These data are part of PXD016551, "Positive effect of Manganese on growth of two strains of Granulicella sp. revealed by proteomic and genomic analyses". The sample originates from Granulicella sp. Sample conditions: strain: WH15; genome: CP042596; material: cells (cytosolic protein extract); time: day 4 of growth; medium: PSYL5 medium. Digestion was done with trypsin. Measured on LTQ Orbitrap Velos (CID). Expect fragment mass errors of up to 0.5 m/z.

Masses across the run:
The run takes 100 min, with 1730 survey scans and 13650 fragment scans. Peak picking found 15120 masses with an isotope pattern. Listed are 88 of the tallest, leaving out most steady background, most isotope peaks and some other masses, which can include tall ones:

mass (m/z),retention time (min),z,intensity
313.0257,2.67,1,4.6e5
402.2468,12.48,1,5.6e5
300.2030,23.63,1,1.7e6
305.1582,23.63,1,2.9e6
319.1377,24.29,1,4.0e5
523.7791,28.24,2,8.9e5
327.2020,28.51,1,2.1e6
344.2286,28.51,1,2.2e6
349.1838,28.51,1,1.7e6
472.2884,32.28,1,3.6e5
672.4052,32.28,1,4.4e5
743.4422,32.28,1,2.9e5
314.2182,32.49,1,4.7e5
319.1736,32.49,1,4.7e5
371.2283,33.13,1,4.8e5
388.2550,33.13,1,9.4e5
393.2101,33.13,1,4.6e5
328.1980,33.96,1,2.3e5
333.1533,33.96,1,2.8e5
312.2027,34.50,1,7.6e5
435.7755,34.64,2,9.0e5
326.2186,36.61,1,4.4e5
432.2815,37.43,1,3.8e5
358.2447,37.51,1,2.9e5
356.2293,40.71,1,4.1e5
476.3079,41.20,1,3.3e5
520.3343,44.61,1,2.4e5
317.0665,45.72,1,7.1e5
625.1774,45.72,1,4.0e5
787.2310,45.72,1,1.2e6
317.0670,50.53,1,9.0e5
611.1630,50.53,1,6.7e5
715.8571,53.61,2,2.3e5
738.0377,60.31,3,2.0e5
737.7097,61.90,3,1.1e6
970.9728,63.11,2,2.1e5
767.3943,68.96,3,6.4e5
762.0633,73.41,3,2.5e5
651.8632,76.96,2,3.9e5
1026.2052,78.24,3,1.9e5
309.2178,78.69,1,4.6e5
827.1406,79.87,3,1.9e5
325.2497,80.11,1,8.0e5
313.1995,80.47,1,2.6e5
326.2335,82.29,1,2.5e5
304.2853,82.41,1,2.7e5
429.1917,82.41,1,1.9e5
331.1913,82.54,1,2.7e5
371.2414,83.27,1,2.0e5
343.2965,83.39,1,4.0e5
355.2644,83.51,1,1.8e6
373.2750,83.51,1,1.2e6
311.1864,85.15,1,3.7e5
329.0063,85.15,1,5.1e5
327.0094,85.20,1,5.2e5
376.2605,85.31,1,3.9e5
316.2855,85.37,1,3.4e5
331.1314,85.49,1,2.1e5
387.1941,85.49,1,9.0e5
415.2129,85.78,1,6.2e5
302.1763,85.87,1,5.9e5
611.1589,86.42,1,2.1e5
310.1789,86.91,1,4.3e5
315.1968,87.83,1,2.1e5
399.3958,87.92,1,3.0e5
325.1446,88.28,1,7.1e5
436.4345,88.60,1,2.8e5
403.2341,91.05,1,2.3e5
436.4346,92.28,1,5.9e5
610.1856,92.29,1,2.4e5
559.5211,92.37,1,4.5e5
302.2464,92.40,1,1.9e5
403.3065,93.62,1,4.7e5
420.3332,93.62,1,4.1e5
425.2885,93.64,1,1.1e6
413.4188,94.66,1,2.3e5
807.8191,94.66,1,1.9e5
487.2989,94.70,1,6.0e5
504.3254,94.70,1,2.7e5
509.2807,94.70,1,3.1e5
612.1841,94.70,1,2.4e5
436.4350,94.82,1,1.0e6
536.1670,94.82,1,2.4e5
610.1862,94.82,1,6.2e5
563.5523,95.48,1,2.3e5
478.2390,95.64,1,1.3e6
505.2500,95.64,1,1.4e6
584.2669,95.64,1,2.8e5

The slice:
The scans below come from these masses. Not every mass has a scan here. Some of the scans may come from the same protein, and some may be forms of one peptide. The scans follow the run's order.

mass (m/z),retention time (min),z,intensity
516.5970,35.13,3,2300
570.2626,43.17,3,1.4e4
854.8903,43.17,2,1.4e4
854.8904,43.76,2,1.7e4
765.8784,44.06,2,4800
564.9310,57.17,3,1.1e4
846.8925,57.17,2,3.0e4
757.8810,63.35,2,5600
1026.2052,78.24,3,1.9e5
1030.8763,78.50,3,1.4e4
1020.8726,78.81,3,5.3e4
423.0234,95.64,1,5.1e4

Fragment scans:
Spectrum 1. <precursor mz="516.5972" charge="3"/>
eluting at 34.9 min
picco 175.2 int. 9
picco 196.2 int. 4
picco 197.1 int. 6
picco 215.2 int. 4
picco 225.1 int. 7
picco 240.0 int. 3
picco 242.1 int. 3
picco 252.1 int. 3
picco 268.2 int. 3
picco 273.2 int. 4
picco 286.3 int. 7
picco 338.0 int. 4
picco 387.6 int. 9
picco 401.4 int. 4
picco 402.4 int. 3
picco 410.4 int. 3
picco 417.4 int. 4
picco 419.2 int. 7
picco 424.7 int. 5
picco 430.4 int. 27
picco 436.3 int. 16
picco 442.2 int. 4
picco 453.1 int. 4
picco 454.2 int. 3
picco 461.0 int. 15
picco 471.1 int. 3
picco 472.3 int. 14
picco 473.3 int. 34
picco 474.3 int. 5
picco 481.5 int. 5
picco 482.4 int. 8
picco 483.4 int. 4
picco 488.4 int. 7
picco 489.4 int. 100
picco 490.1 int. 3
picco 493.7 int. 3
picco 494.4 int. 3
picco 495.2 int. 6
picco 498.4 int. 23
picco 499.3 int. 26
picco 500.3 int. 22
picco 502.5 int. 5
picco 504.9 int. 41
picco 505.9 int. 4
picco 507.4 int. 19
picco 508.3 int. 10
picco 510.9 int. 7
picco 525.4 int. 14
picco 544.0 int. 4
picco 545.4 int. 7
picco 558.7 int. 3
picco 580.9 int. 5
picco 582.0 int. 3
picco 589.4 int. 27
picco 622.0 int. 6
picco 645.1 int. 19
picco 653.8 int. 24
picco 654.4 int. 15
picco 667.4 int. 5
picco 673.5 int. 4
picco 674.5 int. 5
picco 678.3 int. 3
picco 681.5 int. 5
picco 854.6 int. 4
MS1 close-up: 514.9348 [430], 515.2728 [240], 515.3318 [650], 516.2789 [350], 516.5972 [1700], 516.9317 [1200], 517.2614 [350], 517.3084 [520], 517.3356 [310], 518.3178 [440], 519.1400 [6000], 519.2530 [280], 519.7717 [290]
ID: QIEQEM[+15.9949]VEKLER - 0.99
From: DNA-directed RNA polymerase subunit beta (rpoB, A0A4Q0T5U3, Granulicella sibirica)
Fragment annotation: 175.2: y1, 417.4: y3, 545.4: y4, 674.5: y5, 461.0: y7++, 525.4: y8++, 589.4: y9++, 653.8: y10++, 436.3: y10+++, 242.1: b2, 499.3: b4, 645.1: y10-H2O++, 387.6: y6++ or y9-H2O+++

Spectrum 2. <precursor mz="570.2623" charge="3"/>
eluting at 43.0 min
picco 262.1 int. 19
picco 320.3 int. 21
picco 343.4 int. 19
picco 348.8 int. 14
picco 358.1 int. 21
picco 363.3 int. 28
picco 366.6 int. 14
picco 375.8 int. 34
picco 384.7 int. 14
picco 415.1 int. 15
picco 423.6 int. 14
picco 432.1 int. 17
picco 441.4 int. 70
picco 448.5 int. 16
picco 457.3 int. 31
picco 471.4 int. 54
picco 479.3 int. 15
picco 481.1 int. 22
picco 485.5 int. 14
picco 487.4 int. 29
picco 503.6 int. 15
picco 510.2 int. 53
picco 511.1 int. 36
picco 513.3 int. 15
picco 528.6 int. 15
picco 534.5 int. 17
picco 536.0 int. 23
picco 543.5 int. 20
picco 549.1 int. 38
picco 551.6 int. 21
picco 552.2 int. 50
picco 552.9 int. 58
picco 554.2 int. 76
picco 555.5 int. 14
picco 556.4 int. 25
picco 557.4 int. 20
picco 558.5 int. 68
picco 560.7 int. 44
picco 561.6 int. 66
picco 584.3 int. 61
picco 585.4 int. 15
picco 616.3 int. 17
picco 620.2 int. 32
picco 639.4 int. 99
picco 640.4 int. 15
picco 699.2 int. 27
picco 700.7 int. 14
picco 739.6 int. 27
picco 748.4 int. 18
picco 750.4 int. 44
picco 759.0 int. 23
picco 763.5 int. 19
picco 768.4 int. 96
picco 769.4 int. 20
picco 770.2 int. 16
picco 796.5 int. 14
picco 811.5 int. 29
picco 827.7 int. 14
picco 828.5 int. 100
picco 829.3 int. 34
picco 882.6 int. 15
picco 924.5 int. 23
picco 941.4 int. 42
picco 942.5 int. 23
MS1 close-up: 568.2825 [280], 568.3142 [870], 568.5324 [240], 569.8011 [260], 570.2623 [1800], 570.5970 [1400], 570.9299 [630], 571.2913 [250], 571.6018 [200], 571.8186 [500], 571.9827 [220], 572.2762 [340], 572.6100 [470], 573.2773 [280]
ID: VNEQIDEIEEM[+15.9949]TSR - 0.99
From: DNA-directed RNA polymerase subunit beta (rpoB, A0A4Q0T5U3, Granulicella sibirica)
Fragment annotation: 262.1: y2, 363.3: y3, 510.2: y4, 639.4: y5, 320.3: y5++, 768.4: y6, 441.4: y7++, 620.2: y10++, 748.4: y12++, 343.4: b3, 584.3: b5, 699.2: b6, 828.5: b7, 941.4: b8, 536.0: b9++, 759.0: b13-H2O++, 471.4: b4 or b8++, 585.4: b5 iso1, 640.4: y5 iso1, 769.4: y6 iso1, 942.5: b8 iso1

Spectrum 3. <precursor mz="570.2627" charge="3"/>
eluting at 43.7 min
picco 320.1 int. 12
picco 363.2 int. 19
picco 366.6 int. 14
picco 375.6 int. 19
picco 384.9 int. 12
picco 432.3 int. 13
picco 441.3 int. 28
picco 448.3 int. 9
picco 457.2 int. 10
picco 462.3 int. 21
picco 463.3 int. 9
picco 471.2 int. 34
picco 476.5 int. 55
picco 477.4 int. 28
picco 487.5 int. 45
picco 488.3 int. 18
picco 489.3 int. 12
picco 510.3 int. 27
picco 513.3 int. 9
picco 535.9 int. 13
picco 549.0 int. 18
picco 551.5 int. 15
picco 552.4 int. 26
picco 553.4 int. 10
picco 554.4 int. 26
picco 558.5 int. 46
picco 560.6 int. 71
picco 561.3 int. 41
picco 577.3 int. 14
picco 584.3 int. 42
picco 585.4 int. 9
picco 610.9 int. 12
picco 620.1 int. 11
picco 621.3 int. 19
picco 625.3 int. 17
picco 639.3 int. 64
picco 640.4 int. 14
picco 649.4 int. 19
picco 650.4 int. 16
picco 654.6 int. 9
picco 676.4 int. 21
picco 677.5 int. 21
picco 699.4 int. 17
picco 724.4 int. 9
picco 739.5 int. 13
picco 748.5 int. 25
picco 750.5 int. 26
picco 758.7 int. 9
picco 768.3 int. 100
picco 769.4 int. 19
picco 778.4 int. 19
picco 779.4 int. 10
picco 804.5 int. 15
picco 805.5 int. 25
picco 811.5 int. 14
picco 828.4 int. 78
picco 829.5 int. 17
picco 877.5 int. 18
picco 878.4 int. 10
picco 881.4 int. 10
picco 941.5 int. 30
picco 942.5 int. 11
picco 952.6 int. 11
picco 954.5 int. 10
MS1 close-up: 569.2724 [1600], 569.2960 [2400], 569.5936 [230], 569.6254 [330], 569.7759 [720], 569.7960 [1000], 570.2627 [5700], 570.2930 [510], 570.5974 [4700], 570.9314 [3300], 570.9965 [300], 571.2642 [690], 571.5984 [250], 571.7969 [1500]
Same precursor as scan 2. Recurring here: scan 2's b9++, y3, y4, y5, y6, y7++, y10++ and y12++.
ID: VNEQIDEIEEM[+15.9949]TSR - 0.99
From: DNA-directed RNA polymerase subunit beta (rpoB, A0A4Q0T5U3, Granulicella sibirica)
Fragment annotation: 363.2: y3, 510.3: y4, 639.3: y5, 768.3: y6, 881.4: y7, 441.3: y7++, 620.1: y10++, 748.5: y12++, 805.5: y13++, 584.3: b5, 699.4: b6, 828.4: b7, 941.5: b8, 535.9: b9++, 724.4: b12++, 471.2: b4 or b8++, 585.4: b5 iso1, 640.4: y5 iso1, 769.4: y6 iso1, 829.5: b7 iso1, 942.5: b8 iso1

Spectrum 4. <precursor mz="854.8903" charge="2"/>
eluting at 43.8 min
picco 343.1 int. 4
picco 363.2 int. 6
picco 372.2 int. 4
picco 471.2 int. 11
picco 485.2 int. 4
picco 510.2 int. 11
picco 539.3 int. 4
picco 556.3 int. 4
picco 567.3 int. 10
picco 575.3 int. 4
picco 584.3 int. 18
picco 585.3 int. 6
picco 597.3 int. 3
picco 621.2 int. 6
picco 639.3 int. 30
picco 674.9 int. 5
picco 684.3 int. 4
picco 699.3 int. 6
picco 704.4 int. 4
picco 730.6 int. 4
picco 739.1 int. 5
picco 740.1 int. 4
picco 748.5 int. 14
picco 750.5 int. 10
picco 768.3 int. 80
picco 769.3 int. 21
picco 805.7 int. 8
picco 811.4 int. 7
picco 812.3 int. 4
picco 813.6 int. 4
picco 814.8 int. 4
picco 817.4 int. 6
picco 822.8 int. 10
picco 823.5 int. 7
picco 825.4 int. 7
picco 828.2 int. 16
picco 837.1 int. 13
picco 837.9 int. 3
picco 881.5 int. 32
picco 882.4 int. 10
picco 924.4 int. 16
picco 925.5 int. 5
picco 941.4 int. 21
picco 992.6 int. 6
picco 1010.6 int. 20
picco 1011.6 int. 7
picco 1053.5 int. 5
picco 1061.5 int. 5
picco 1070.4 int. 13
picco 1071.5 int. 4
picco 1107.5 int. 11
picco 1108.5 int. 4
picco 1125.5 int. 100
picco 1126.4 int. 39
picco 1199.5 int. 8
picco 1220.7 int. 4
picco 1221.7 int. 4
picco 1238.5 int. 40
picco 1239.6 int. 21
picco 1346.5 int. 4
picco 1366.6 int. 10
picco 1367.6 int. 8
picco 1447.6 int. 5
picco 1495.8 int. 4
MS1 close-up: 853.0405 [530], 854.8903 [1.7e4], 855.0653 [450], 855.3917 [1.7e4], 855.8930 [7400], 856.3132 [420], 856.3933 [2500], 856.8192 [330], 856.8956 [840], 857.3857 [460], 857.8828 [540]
Same neutral mass as scan 3, at another charge and at about the same time. Recurring here: that scan's b7, b8, y3, y4, y5, y6, y7 and y12++.
ID: VNEQIDEIEEM[+15.9949]TSR - 0.99
From: DNA-directed RNA polymerase subunit beta (rpoB, A0A4Q0T5U3, Granulicella sibirica)
Fragment annotation: 363.2: y3, 510.2: y4, 639.3: y5, 768.3: y6, 881.5: y7, 1010.6: y8, 1125.5: y9, 1238.5: y10, 1366.6: y11, 748.5: y12++, 343.1: b3, 471.2: b4, 584.3: b5, 699.3: b6, 828.2: b7, 941.4: b8, 1070.4: b9, 1199.5: b10, 1346.5: b11, 1447.6: b12, 621.2: y5-H2O, 992.6: y8-H2O, 1107.5: y9-H2O, 1220.7: y10-H2O, 567.3: b5-NH3, 811.4: b7-NH3, 924.4: b8-NH3, 1053.5: b9-NH3, 556.3: a5, 585.3: b5 iso1, 769.3: y6 iso1, 812.3: b7-NH3 iso1, 882.4: y7 iso1, 925.5: b8-NH3 iso1, 1011.6: y8 iso1, 1071.5: b9 iso1, 1126.4: y9 iso1, 1239.6: y10 iso1, 1367.6: y11 iso1

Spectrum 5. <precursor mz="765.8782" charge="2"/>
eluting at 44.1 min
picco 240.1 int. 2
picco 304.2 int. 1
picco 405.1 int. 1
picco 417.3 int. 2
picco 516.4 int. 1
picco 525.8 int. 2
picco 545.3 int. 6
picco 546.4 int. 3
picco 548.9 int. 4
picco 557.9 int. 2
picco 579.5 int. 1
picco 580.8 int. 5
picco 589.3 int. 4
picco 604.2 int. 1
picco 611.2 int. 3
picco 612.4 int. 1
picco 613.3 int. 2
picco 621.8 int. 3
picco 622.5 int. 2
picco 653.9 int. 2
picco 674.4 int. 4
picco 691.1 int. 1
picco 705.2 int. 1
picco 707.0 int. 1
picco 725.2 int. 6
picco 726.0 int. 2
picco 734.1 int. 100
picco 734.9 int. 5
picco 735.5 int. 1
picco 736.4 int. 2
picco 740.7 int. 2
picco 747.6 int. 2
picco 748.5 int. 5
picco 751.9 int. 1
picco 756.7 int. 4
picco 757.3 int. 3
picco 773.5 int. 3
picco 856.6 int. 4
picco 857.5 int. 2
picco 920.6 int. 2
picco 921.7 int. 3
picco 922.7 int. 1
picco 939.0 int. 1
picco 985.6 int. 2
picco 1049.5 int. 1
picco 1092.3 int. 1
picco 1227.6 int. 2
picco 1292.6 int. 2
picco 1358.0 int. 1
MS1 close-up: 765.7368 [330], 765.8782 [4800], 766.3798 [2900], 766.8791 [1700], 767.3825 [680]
Relative to scan 1, the neutral mass is about 17.03 Da lighter. Recurring here: scan 1's y3, y4, y5 and y9++.
ID: [-17.0265]-QIEQEM[+15.9949]VEKLER - 0.99
From: DNA-directed RNA polymerase subunit beta (rpoB, A0A4Q0T5U3, Granulicella sibirica)
Fragment annotation: 417.3: y3, 545.3: y4, 674.4: y5, 773.5: y6, 589.3: y9++, 611.2: b5, 557.9: b9++, 612.4: b5 iso1

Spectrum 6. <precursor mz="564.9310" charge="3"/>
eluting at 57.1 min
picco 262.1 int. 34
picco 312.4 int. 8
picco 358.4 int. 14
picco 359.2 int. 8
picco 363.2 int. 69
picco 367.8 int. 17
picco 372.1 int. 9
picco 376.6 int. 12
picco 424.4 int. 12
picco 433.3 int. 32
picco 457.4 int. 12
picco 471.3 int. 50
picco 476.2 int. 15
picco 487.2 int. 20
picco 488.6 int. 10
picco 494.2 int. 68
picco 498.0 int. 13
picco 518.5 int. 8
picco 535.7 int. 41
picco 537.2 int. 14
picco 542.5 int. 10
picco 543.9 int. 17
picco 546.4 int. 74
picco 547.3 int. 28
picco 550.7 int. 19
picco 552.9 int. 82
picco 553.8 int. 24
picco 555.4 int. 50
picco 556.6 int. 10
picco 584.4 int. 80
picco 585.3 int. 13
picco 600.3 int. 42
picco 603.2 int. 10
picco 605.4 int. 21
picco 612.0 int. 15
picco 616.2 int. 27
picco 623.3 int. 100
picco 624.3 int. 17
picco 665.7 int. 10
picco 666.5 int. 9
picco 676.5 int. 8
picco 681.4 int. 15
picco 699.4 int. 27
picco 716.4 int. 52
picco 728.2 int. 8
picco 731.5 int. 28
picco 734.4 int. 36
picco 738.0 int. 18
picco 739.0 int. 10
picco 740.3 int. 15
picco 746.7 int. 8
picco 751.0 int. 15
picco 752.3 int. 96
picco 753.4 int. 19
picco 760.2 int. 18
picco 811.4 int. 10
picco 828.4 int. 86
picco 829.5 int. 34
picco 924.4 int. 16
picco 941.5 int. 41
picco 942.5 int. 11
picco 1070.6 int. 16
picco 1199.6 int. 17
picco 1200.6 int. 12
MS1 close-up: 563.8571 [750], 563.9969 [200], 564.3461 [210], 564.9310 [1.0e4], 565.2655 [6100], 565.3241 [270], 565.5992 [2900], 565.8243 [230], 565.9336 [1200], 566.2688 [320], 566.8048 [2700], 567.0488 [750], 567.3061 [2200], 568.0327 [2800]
Compared with scan 2, the neutral mass is about 15.99 Da lighter. The peaks in common include scan 2's b5, b6, b7, b8, b9++, y2 and y3. Moved by the same mass, divided by the ion's charge: scan 2's y4 to 494.2, y5 to 623.3, y5++ to 312.4, y6 to 752.3, y7++ to 433.3.
ID: VNEQIDEIEEMTSR - 0.99
From: DNA-directed RNA polymerase subunit beta (rpoB, A0A4Q0T5U3, Granulicella sibirica)
Fragment annotation: 262.1: y2, 363.2: y3, 494.2: y4, 623.3: y5, 312.4: y5++, 752.3: y6, 376.6: y6++, 433.3: y7++, 498.0: y8++, 555.4: y9++, 612.0: y10++, 740.3: y12++, 584.4: b5, 699.4: b6, 828.4: b7, 941.5: b8, 1070.6: b9, 535.7: b9++, 1199.6: b10, 600.3: b10++, 716.4: b12++, 476.2: y4-H2O, 734.4: y6-H2O, 424.4: y7-H2O++, 731.5: y12-H2O++, 681.4: b6-H2O, 751.0: b13-H2O++, 471.3: b4 or b8++, 585.3: b5 iso1, 624.3: y5 iso1, 753.4: y6 iso1, 829.5: b7 iso1, 942.5: b8 iso1, 1200.6: b10 iso1

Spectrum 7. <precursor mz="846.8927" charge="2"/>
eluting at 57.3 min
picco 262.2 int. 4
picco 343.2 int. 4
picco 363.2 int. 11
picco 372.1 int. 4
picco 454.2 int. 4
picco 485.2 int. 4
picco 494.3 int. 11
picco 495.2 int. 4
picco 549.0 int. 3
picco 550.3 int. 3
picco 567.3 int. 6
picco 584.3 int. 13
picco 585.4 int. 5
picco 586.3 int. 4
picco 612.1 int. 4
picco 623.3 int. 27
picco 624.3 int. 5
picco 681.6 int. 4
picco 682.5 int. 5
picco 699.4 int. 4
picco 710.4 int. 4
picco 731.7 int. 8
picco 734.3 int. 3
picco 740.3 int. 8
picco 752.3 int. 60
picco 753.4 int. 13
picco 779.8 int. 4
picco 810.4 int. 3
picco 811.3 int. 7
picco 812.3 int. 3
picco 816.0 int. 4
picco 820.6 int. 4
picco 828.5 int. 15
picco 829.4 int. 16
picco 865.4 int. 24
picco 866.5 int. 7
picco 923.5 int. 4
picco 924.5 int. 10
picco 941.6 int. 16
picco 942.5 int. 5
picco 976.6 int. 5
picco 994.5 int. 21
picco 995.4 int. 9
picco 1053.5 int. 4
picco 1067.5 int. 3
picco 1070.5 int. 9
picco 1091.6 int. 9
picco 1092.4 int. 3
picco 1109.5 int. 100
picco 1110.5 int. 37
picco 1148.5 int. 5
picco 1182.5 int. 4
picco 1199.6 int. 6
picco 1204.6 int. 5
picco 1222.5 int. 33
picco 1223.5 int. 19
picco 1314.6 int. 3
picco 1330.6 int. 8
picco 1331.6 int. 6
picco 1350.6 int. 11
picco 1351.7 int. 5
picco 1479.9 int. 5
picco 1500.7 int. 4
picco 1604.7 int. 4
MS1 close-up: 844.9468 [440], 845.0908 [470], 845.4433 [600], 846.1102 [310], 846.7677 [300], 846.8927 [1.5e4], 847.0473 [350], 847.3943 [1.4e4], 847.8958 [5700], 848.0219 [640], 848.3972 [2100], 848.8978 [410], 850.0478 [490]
The same neutral mass as scan 6, at another charge and at about the same time. Recurring here: that scan's b9, b10, y2, y3, y4, y5, y6 and y12++.
ID: VNEQIDEIEEMTSR - 0.99
From: DNA-directed RNA polymerase subunit beta (rpoB, A0A4Q0T5U3, Granulicella sibirica)
Fragment annotation: 262.2: y2, 363.2: y3, 494.3: y4, 623.3: y5, 752.3: y6, 865.4: y7, 994.5: y8, 1109.5: y9, 1222.5: y10, 1350.6: y11, 740.3: y12++, 343.2: b3, 584.3: b5, 699.4: b6, 828.5: b7, 941.6: b8, 1070.5: b9, 1199.6: b10, 1330.6: b11, 734.3: y6-H2O, 976.6: y8-H2O, 1204.6: y10-H2O, 454.2: b4-NH3, 567.3: b5-NH3, 810.4: b7-H2O, 811.3: b7-NH3, 923.5: b8-H2O, 924.5: b8-NH3, 1053.5: b9-NH3, 1182.5: b10-NH3, 1500.7: b13-H2O, 495.2: y4 iso1, 585.4: b5 iso1, 624.3: y5 iso1, 753.4: y6 iso1, 812.3: b7-NH3 iso1, 866.5: y7 iso1, 942.5: b8 iso1, 995.4: y8 iso1, 1110.5: y9 iso1, 1223.5: y10 iso1, 1331.6: b11 iso1, 1351.7: y11 iso1

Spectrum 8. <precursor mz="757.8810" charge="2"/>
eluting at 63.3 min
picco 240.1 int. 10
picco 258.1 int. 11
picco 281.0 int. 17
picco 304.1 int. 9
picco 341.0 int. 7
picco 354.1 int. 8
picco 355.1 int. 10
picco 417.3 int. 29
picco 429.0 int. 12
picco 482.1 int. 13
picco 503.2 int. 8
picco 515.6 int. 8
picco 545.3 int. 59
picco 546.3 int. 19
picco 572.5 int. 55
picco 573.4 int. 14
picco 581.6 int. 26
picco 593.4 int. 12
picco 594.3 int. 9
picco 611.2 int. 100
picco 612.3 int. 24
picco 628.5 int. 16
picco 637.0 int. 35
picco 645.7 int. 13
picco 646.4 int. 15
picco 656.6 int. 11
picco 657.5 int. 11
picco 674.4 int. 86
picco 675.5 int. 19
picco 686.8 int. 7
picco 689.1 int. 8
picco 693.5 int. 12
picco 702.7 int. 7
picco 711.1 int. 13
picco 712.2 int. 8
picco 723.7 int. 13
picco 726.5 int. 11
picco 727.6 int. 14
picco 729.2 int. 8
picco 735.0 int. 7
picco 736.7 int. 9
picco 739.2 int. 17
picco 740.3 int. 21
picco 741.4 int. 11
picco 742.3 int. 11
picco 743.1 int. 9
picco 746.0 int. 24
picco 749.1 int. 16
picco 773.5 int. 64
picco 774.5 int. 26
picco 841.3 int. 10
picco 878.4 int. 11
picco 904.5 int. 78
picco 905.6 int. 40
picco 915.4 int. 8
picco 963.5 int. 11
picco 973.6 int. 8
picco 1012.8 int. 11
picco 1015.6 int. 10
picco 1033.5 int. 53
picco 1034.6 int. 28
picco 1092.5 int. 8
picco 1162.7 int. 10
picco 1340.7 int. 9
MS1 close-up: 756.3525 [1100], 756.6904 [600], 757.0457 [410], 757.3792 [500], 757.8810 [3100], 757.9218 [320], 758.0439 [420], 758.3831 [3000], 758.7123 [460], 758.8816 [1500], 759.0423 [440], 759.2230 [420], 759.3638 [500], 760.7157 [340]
Compared with scan 5, this peptide measures about 15.99 Da lighter. The peaks in common include scan 5's b5, y3, y4, y5 and y6. Moved by the same mass, divided by the ion's charge: that scan's y9++ to 581.6.
ID: [-17.0265]-QIEQEMVEKLER - 0.99
From: DNA-directed RNA polymerase subunit beta (rpoB, A0A4Q0T5U3, Granulicella sibirica)
Fragment annotation: 304.1: y2, 417.3: y3, 545.3: y4, 674.4: y5, 773.5: y6, 904.5: y7, 1033.5: y8, 581.6: y9++, 702.7: y11++, 354.1: b3, 482.1: b4, 611.2: b5, 742.3: b6, 841.3: b7, 1340.7: b11, 637.0: y10-H2O++, 749.1: precursor-H2O++, 546.3: y4 iso1, 612.3: b5 iso1, 675.5: y5 iso1, 774.5: y6 iso1, 905.6: y7 iso1, 1034.6: y8 iso1

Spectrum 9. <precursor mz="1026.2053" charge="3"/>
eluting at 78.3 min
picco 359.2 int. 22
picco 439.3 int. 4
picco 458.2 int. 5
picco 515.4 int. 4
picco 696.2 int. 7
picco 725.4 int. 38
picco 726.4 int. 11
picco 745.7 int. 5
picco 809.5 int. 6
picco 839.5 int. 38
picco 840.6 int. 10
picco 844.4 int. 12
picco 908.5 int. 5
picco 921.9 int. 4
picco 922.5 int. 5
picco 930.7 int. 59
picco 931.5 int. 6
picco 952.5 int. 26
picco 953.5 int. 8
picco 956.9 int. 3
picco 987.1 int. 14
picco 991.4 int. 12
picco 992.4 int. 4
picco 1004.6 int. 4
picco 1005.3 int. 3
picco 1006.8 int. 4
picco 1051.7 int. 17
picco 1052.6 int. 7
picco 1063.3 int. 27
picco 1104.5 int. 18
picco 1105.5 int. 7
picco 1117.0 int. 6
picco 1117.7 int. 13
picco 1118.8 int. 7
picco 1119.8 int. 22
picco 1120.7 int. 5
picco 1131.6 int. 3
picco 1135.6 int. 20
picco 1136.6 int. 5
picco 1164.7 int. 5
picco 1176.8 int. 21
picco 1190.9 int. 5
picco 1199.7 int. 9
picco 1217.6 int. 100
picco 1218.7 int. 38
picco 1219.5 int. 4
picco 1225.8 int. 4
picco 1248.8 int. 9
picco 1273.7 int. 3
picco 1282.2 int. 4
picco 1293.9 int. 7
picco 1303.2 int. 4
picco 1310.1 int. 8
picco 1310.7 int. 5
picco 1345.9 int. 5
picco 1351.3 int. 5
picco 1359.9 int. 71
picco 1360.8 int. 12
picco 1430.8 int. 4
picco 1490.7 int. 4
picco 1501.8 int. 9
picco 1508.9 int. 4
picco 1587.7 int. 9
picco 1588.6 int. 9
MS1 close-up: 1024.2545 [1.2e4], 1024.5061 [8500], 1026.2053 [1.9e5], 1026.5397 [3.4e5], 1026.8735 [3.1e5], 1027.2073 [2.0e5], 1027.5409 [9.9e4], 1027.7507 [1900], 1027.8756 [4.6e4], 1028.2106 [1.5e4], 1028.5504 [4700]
ID: ILPEEDM[+15.9949]PYLPDGTPVEIVLNPLGVPSR - 0.99
From: DNA-directed RNA polymerase subunit beta (rpoB, A0A4Q0T5U3, Granulicella sibirica)
Fragment annotation: 359.2: y3, 458.2: y4, 515.4: y5, 725.4: y7, 839.5: y8, 952.5: y9, 1051.7: y10, 1164.7: y11, 1293.9: y12, 745.7: y14++, 930.7: y18++, 987.1: y19++, 1117.0: y21++, 1190.9: y22++, 844.4: b7, 1104.5: b9, 1217.6: b10, 1587.7: b14, 956.9: b17++, 1063.3: b19++, 1119.8: b20++, 1176.8: b21++, 1310.1: b24++, 1359.9: b25++, 1004.6: b18-H2O++, 726.4: y7 iso1, 840.6: y8 iso1, 953.5: y9 iso1, 1052.6: y10 iso1, 1105.5: b9 iso1, 1218.7: b10 iso1, 1588.6: b14 iso1

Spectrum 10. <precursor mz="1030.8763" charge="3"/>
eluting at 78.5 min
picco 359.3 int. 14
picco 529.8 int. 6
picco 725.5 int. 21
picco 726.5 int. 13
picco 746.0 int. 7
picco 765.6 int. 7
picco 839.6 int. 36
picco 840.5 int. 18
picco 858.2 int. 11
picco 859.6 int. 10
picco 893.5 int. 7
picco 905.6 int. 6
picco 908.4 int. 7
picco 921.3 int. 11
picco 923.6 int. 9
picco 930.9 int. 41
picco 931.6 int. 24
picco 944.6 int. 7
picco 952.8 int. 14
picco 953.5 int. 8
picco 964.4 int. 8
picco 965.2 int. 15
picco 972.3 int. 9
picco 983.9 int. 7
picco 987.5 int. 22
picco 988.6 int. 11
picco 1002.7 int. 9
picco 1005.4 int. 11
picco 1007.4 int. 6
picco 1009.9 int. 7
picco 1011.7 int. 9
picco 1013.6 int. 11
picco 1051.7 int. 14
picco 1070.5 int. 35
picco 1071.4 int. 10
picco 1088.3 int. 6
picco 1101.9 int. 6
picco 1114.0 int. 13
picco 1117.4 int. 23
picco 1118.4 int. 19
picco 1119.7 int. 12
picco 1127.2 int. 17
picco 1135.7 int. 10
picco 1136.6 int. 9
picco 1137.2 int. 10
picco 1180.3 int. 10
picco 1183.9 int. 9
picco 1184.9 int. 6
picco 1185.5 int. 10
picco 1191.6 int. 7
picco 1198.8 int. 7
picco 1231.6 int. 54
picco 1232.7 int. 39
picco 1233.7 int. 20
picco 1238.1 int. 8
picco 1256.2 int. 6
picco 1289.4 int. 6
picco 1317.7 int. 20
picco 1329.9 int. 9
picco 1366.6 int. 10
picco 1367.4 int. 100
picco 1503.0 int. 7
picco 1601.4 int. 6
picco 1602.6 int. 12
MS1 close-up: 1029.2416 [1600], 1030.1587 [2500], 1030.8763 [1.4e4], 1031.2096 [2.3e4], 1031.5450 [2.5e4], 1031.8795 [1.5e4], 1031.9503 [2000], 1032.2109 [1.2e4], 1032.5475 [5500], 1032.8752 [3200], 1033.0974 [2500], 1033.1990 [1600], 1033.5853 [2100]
ID: ILPEED[+14.0157]M[+15.9949]PYLPDGTPVEIVLNPLGVPSR - 0.15; else ILPE[+14.0157]EDM[+15.9949]PYLPDGTPVEIVLNPLGVPSR - 0.10; else ILPEE[+14.0157]DM[+15.9949]PYLPDGTPVEIVLNPLGVPSR - 0.10
Same sequence; the site is what is uncertain.
From: DNA-directed RNA polymerase subunit beta (rpoB, A0A4Q0T5U3, Granulicella sibirica), if the peptide is right
Fragment annotation (top candidate): 359.3: y3, 725.5: y7, 839.6: y8, 1051.7: y10, 930.9: y18++, 987.5: y19++, 1117.4: y21++, 1231.6: b10, 964.4: b17++, 1070.5: b19++, 1183.9: b21++, 1011.7: b18-H2O++, 726.5: y7 iso1, 840.5: y8 iso1, 1232.7: b10 iso1

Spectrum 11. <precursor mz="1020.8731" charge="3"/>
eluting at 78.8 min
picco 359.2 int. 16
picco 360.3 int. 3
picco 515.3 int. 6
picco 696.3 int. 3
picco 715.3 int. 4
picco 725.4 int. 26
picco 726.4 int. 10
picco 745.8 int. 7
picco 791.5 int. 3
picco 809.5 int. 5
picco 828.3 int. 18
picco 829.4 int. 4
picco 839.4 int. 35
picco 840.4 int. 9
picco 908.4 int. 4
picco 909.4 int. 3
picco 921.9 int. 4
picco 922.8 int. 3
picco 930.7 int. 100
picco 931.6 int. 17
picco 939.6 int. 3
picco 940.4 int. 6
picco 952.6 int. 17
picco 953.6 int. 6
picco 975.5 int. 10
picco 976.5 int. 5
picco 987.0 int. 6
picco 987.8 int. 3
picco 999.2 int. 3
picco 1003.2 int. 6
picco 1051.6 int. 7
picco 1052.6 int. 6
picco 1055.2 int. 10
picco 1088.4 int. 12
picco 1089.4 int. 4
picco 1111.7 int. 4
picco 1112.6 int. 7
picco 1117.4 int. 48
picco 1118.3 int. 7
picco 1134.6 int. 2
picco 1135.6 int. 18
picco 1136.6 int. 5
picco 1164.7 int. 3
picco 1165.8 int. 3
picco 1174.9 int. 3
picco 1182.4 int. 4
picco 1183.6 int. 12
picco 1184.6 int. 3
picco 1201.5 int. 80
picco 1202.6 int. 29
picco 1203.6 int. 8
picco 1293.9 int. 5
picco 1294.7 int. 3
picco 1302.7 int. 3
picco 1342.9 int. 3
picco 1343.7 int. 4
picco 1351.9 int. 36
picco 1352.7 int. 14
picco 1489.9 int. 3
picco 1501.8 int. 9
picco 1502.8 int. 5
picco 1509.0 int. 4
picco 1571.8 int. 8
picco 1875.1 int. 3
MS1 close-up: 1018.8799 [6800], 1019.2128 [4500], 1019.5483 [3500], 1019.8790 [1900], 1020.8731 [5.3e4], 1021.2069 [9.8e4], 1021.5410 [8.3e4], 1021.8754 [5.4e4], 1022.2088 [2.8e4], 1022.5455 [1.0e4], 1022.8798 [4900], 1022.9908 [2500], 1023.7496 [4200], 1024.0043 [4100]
Relative to scan 9, the neutral mass is about 16.00 Da lighter. The peaks in common include that scan's y7, y8, y9, y10, y11, y18++, y19++ and y21++. Shifted by that mass, divided by the ion's charge: scan 9's b7 to 828.3, b9 to 1088.4, b10 to 1201.5, b14 to 1571.8, b19++ to 1055.2.
ID: ILPEEDMPYLPDGTPVEIVLNPLGVPSR - 0.90
From: DNA-directed RNA polymerase subunit beta (rpoB, A0A4Q0T5U3, Granulicella sibirica)
Fragment annotation: 359.2: y3, 515.3: y5, 725.4: y7, 839.4: y8, 952.6: y9, 1051.6: y10, 1164.7: y11, 1489.9: y14, 930.7: y18++, 987.0: y19++, 1117.4: y21++, 828.3: b7, 1088.4: b9, 1201.5: b10, 1571.8: b14, 1055.2: b19++, 1111.7: b20++, 1351.9: b25++, 1183.6: b10-H2O, 1342.9: b25-H2O++, 360.3: y3 iso1, 726.4: y7 iso1, 829.4: b7 iso1, 840.4: y8 iso1, 953.6: y9 iso1, 1052.6: y10 iso1, 1089.4: b9 iso1, 1165.8: y11 iso1, 1184.6: b10-H2O iso1, 1202.6: b10 iso1

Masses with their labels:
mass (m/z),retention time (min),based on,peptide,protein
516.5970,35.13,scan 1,QIEQEM[+15.9949]VEKLER,rpoB
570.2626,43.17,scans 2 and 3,VNEQIDEIEEM[+15.9949]TSR,rpoB
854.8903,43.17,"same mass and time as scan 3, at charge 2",VNEQIDEIEEM[+15.9949]TSR,rpoB
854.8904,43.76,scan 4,VNEQIDEIEEM[+15.9949]TSR,rpoB
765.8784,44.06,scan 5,[-17.0265]-QIEQEM[+15.9949]VEKLER,rpoB
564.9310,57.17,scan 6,VNEQIDEIEEMTSR,rpoB
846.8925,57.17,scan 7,VNEQIDEIEEMTSR,rpoB
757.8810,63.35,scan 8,[-17.0265]-QIEQEMVEKLER,rpoB
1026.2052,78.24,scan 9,ILPEEDM[+15.9949]PYLPDGTPVEIVLNPLGVPSR,rpoB
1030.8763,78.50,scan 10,ILPEED[+14.0157]M[+15.9949]PYLPDGTPVEIVLNPLGVPSR (only a guess),"rpoB, if the peptide is right"
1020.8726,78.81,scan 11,ILPEEDMPYLPDGTPVEIVLNPLGVPSR,rpoB
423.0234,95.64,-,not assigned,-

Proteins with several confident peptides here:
- Scans 1, 2, 3, 4, 5, 6, 7, 8, 9 and 11: 3 peptides of DNA-directed RNA polymerase subunit beta (rpoB, A0A4Q0T5U3, Granulicella sibirica). These scans cover residues 1061-1072, 1143-1156 and 1215-1242 of its 1490 residues. Scan 10 may belong here too.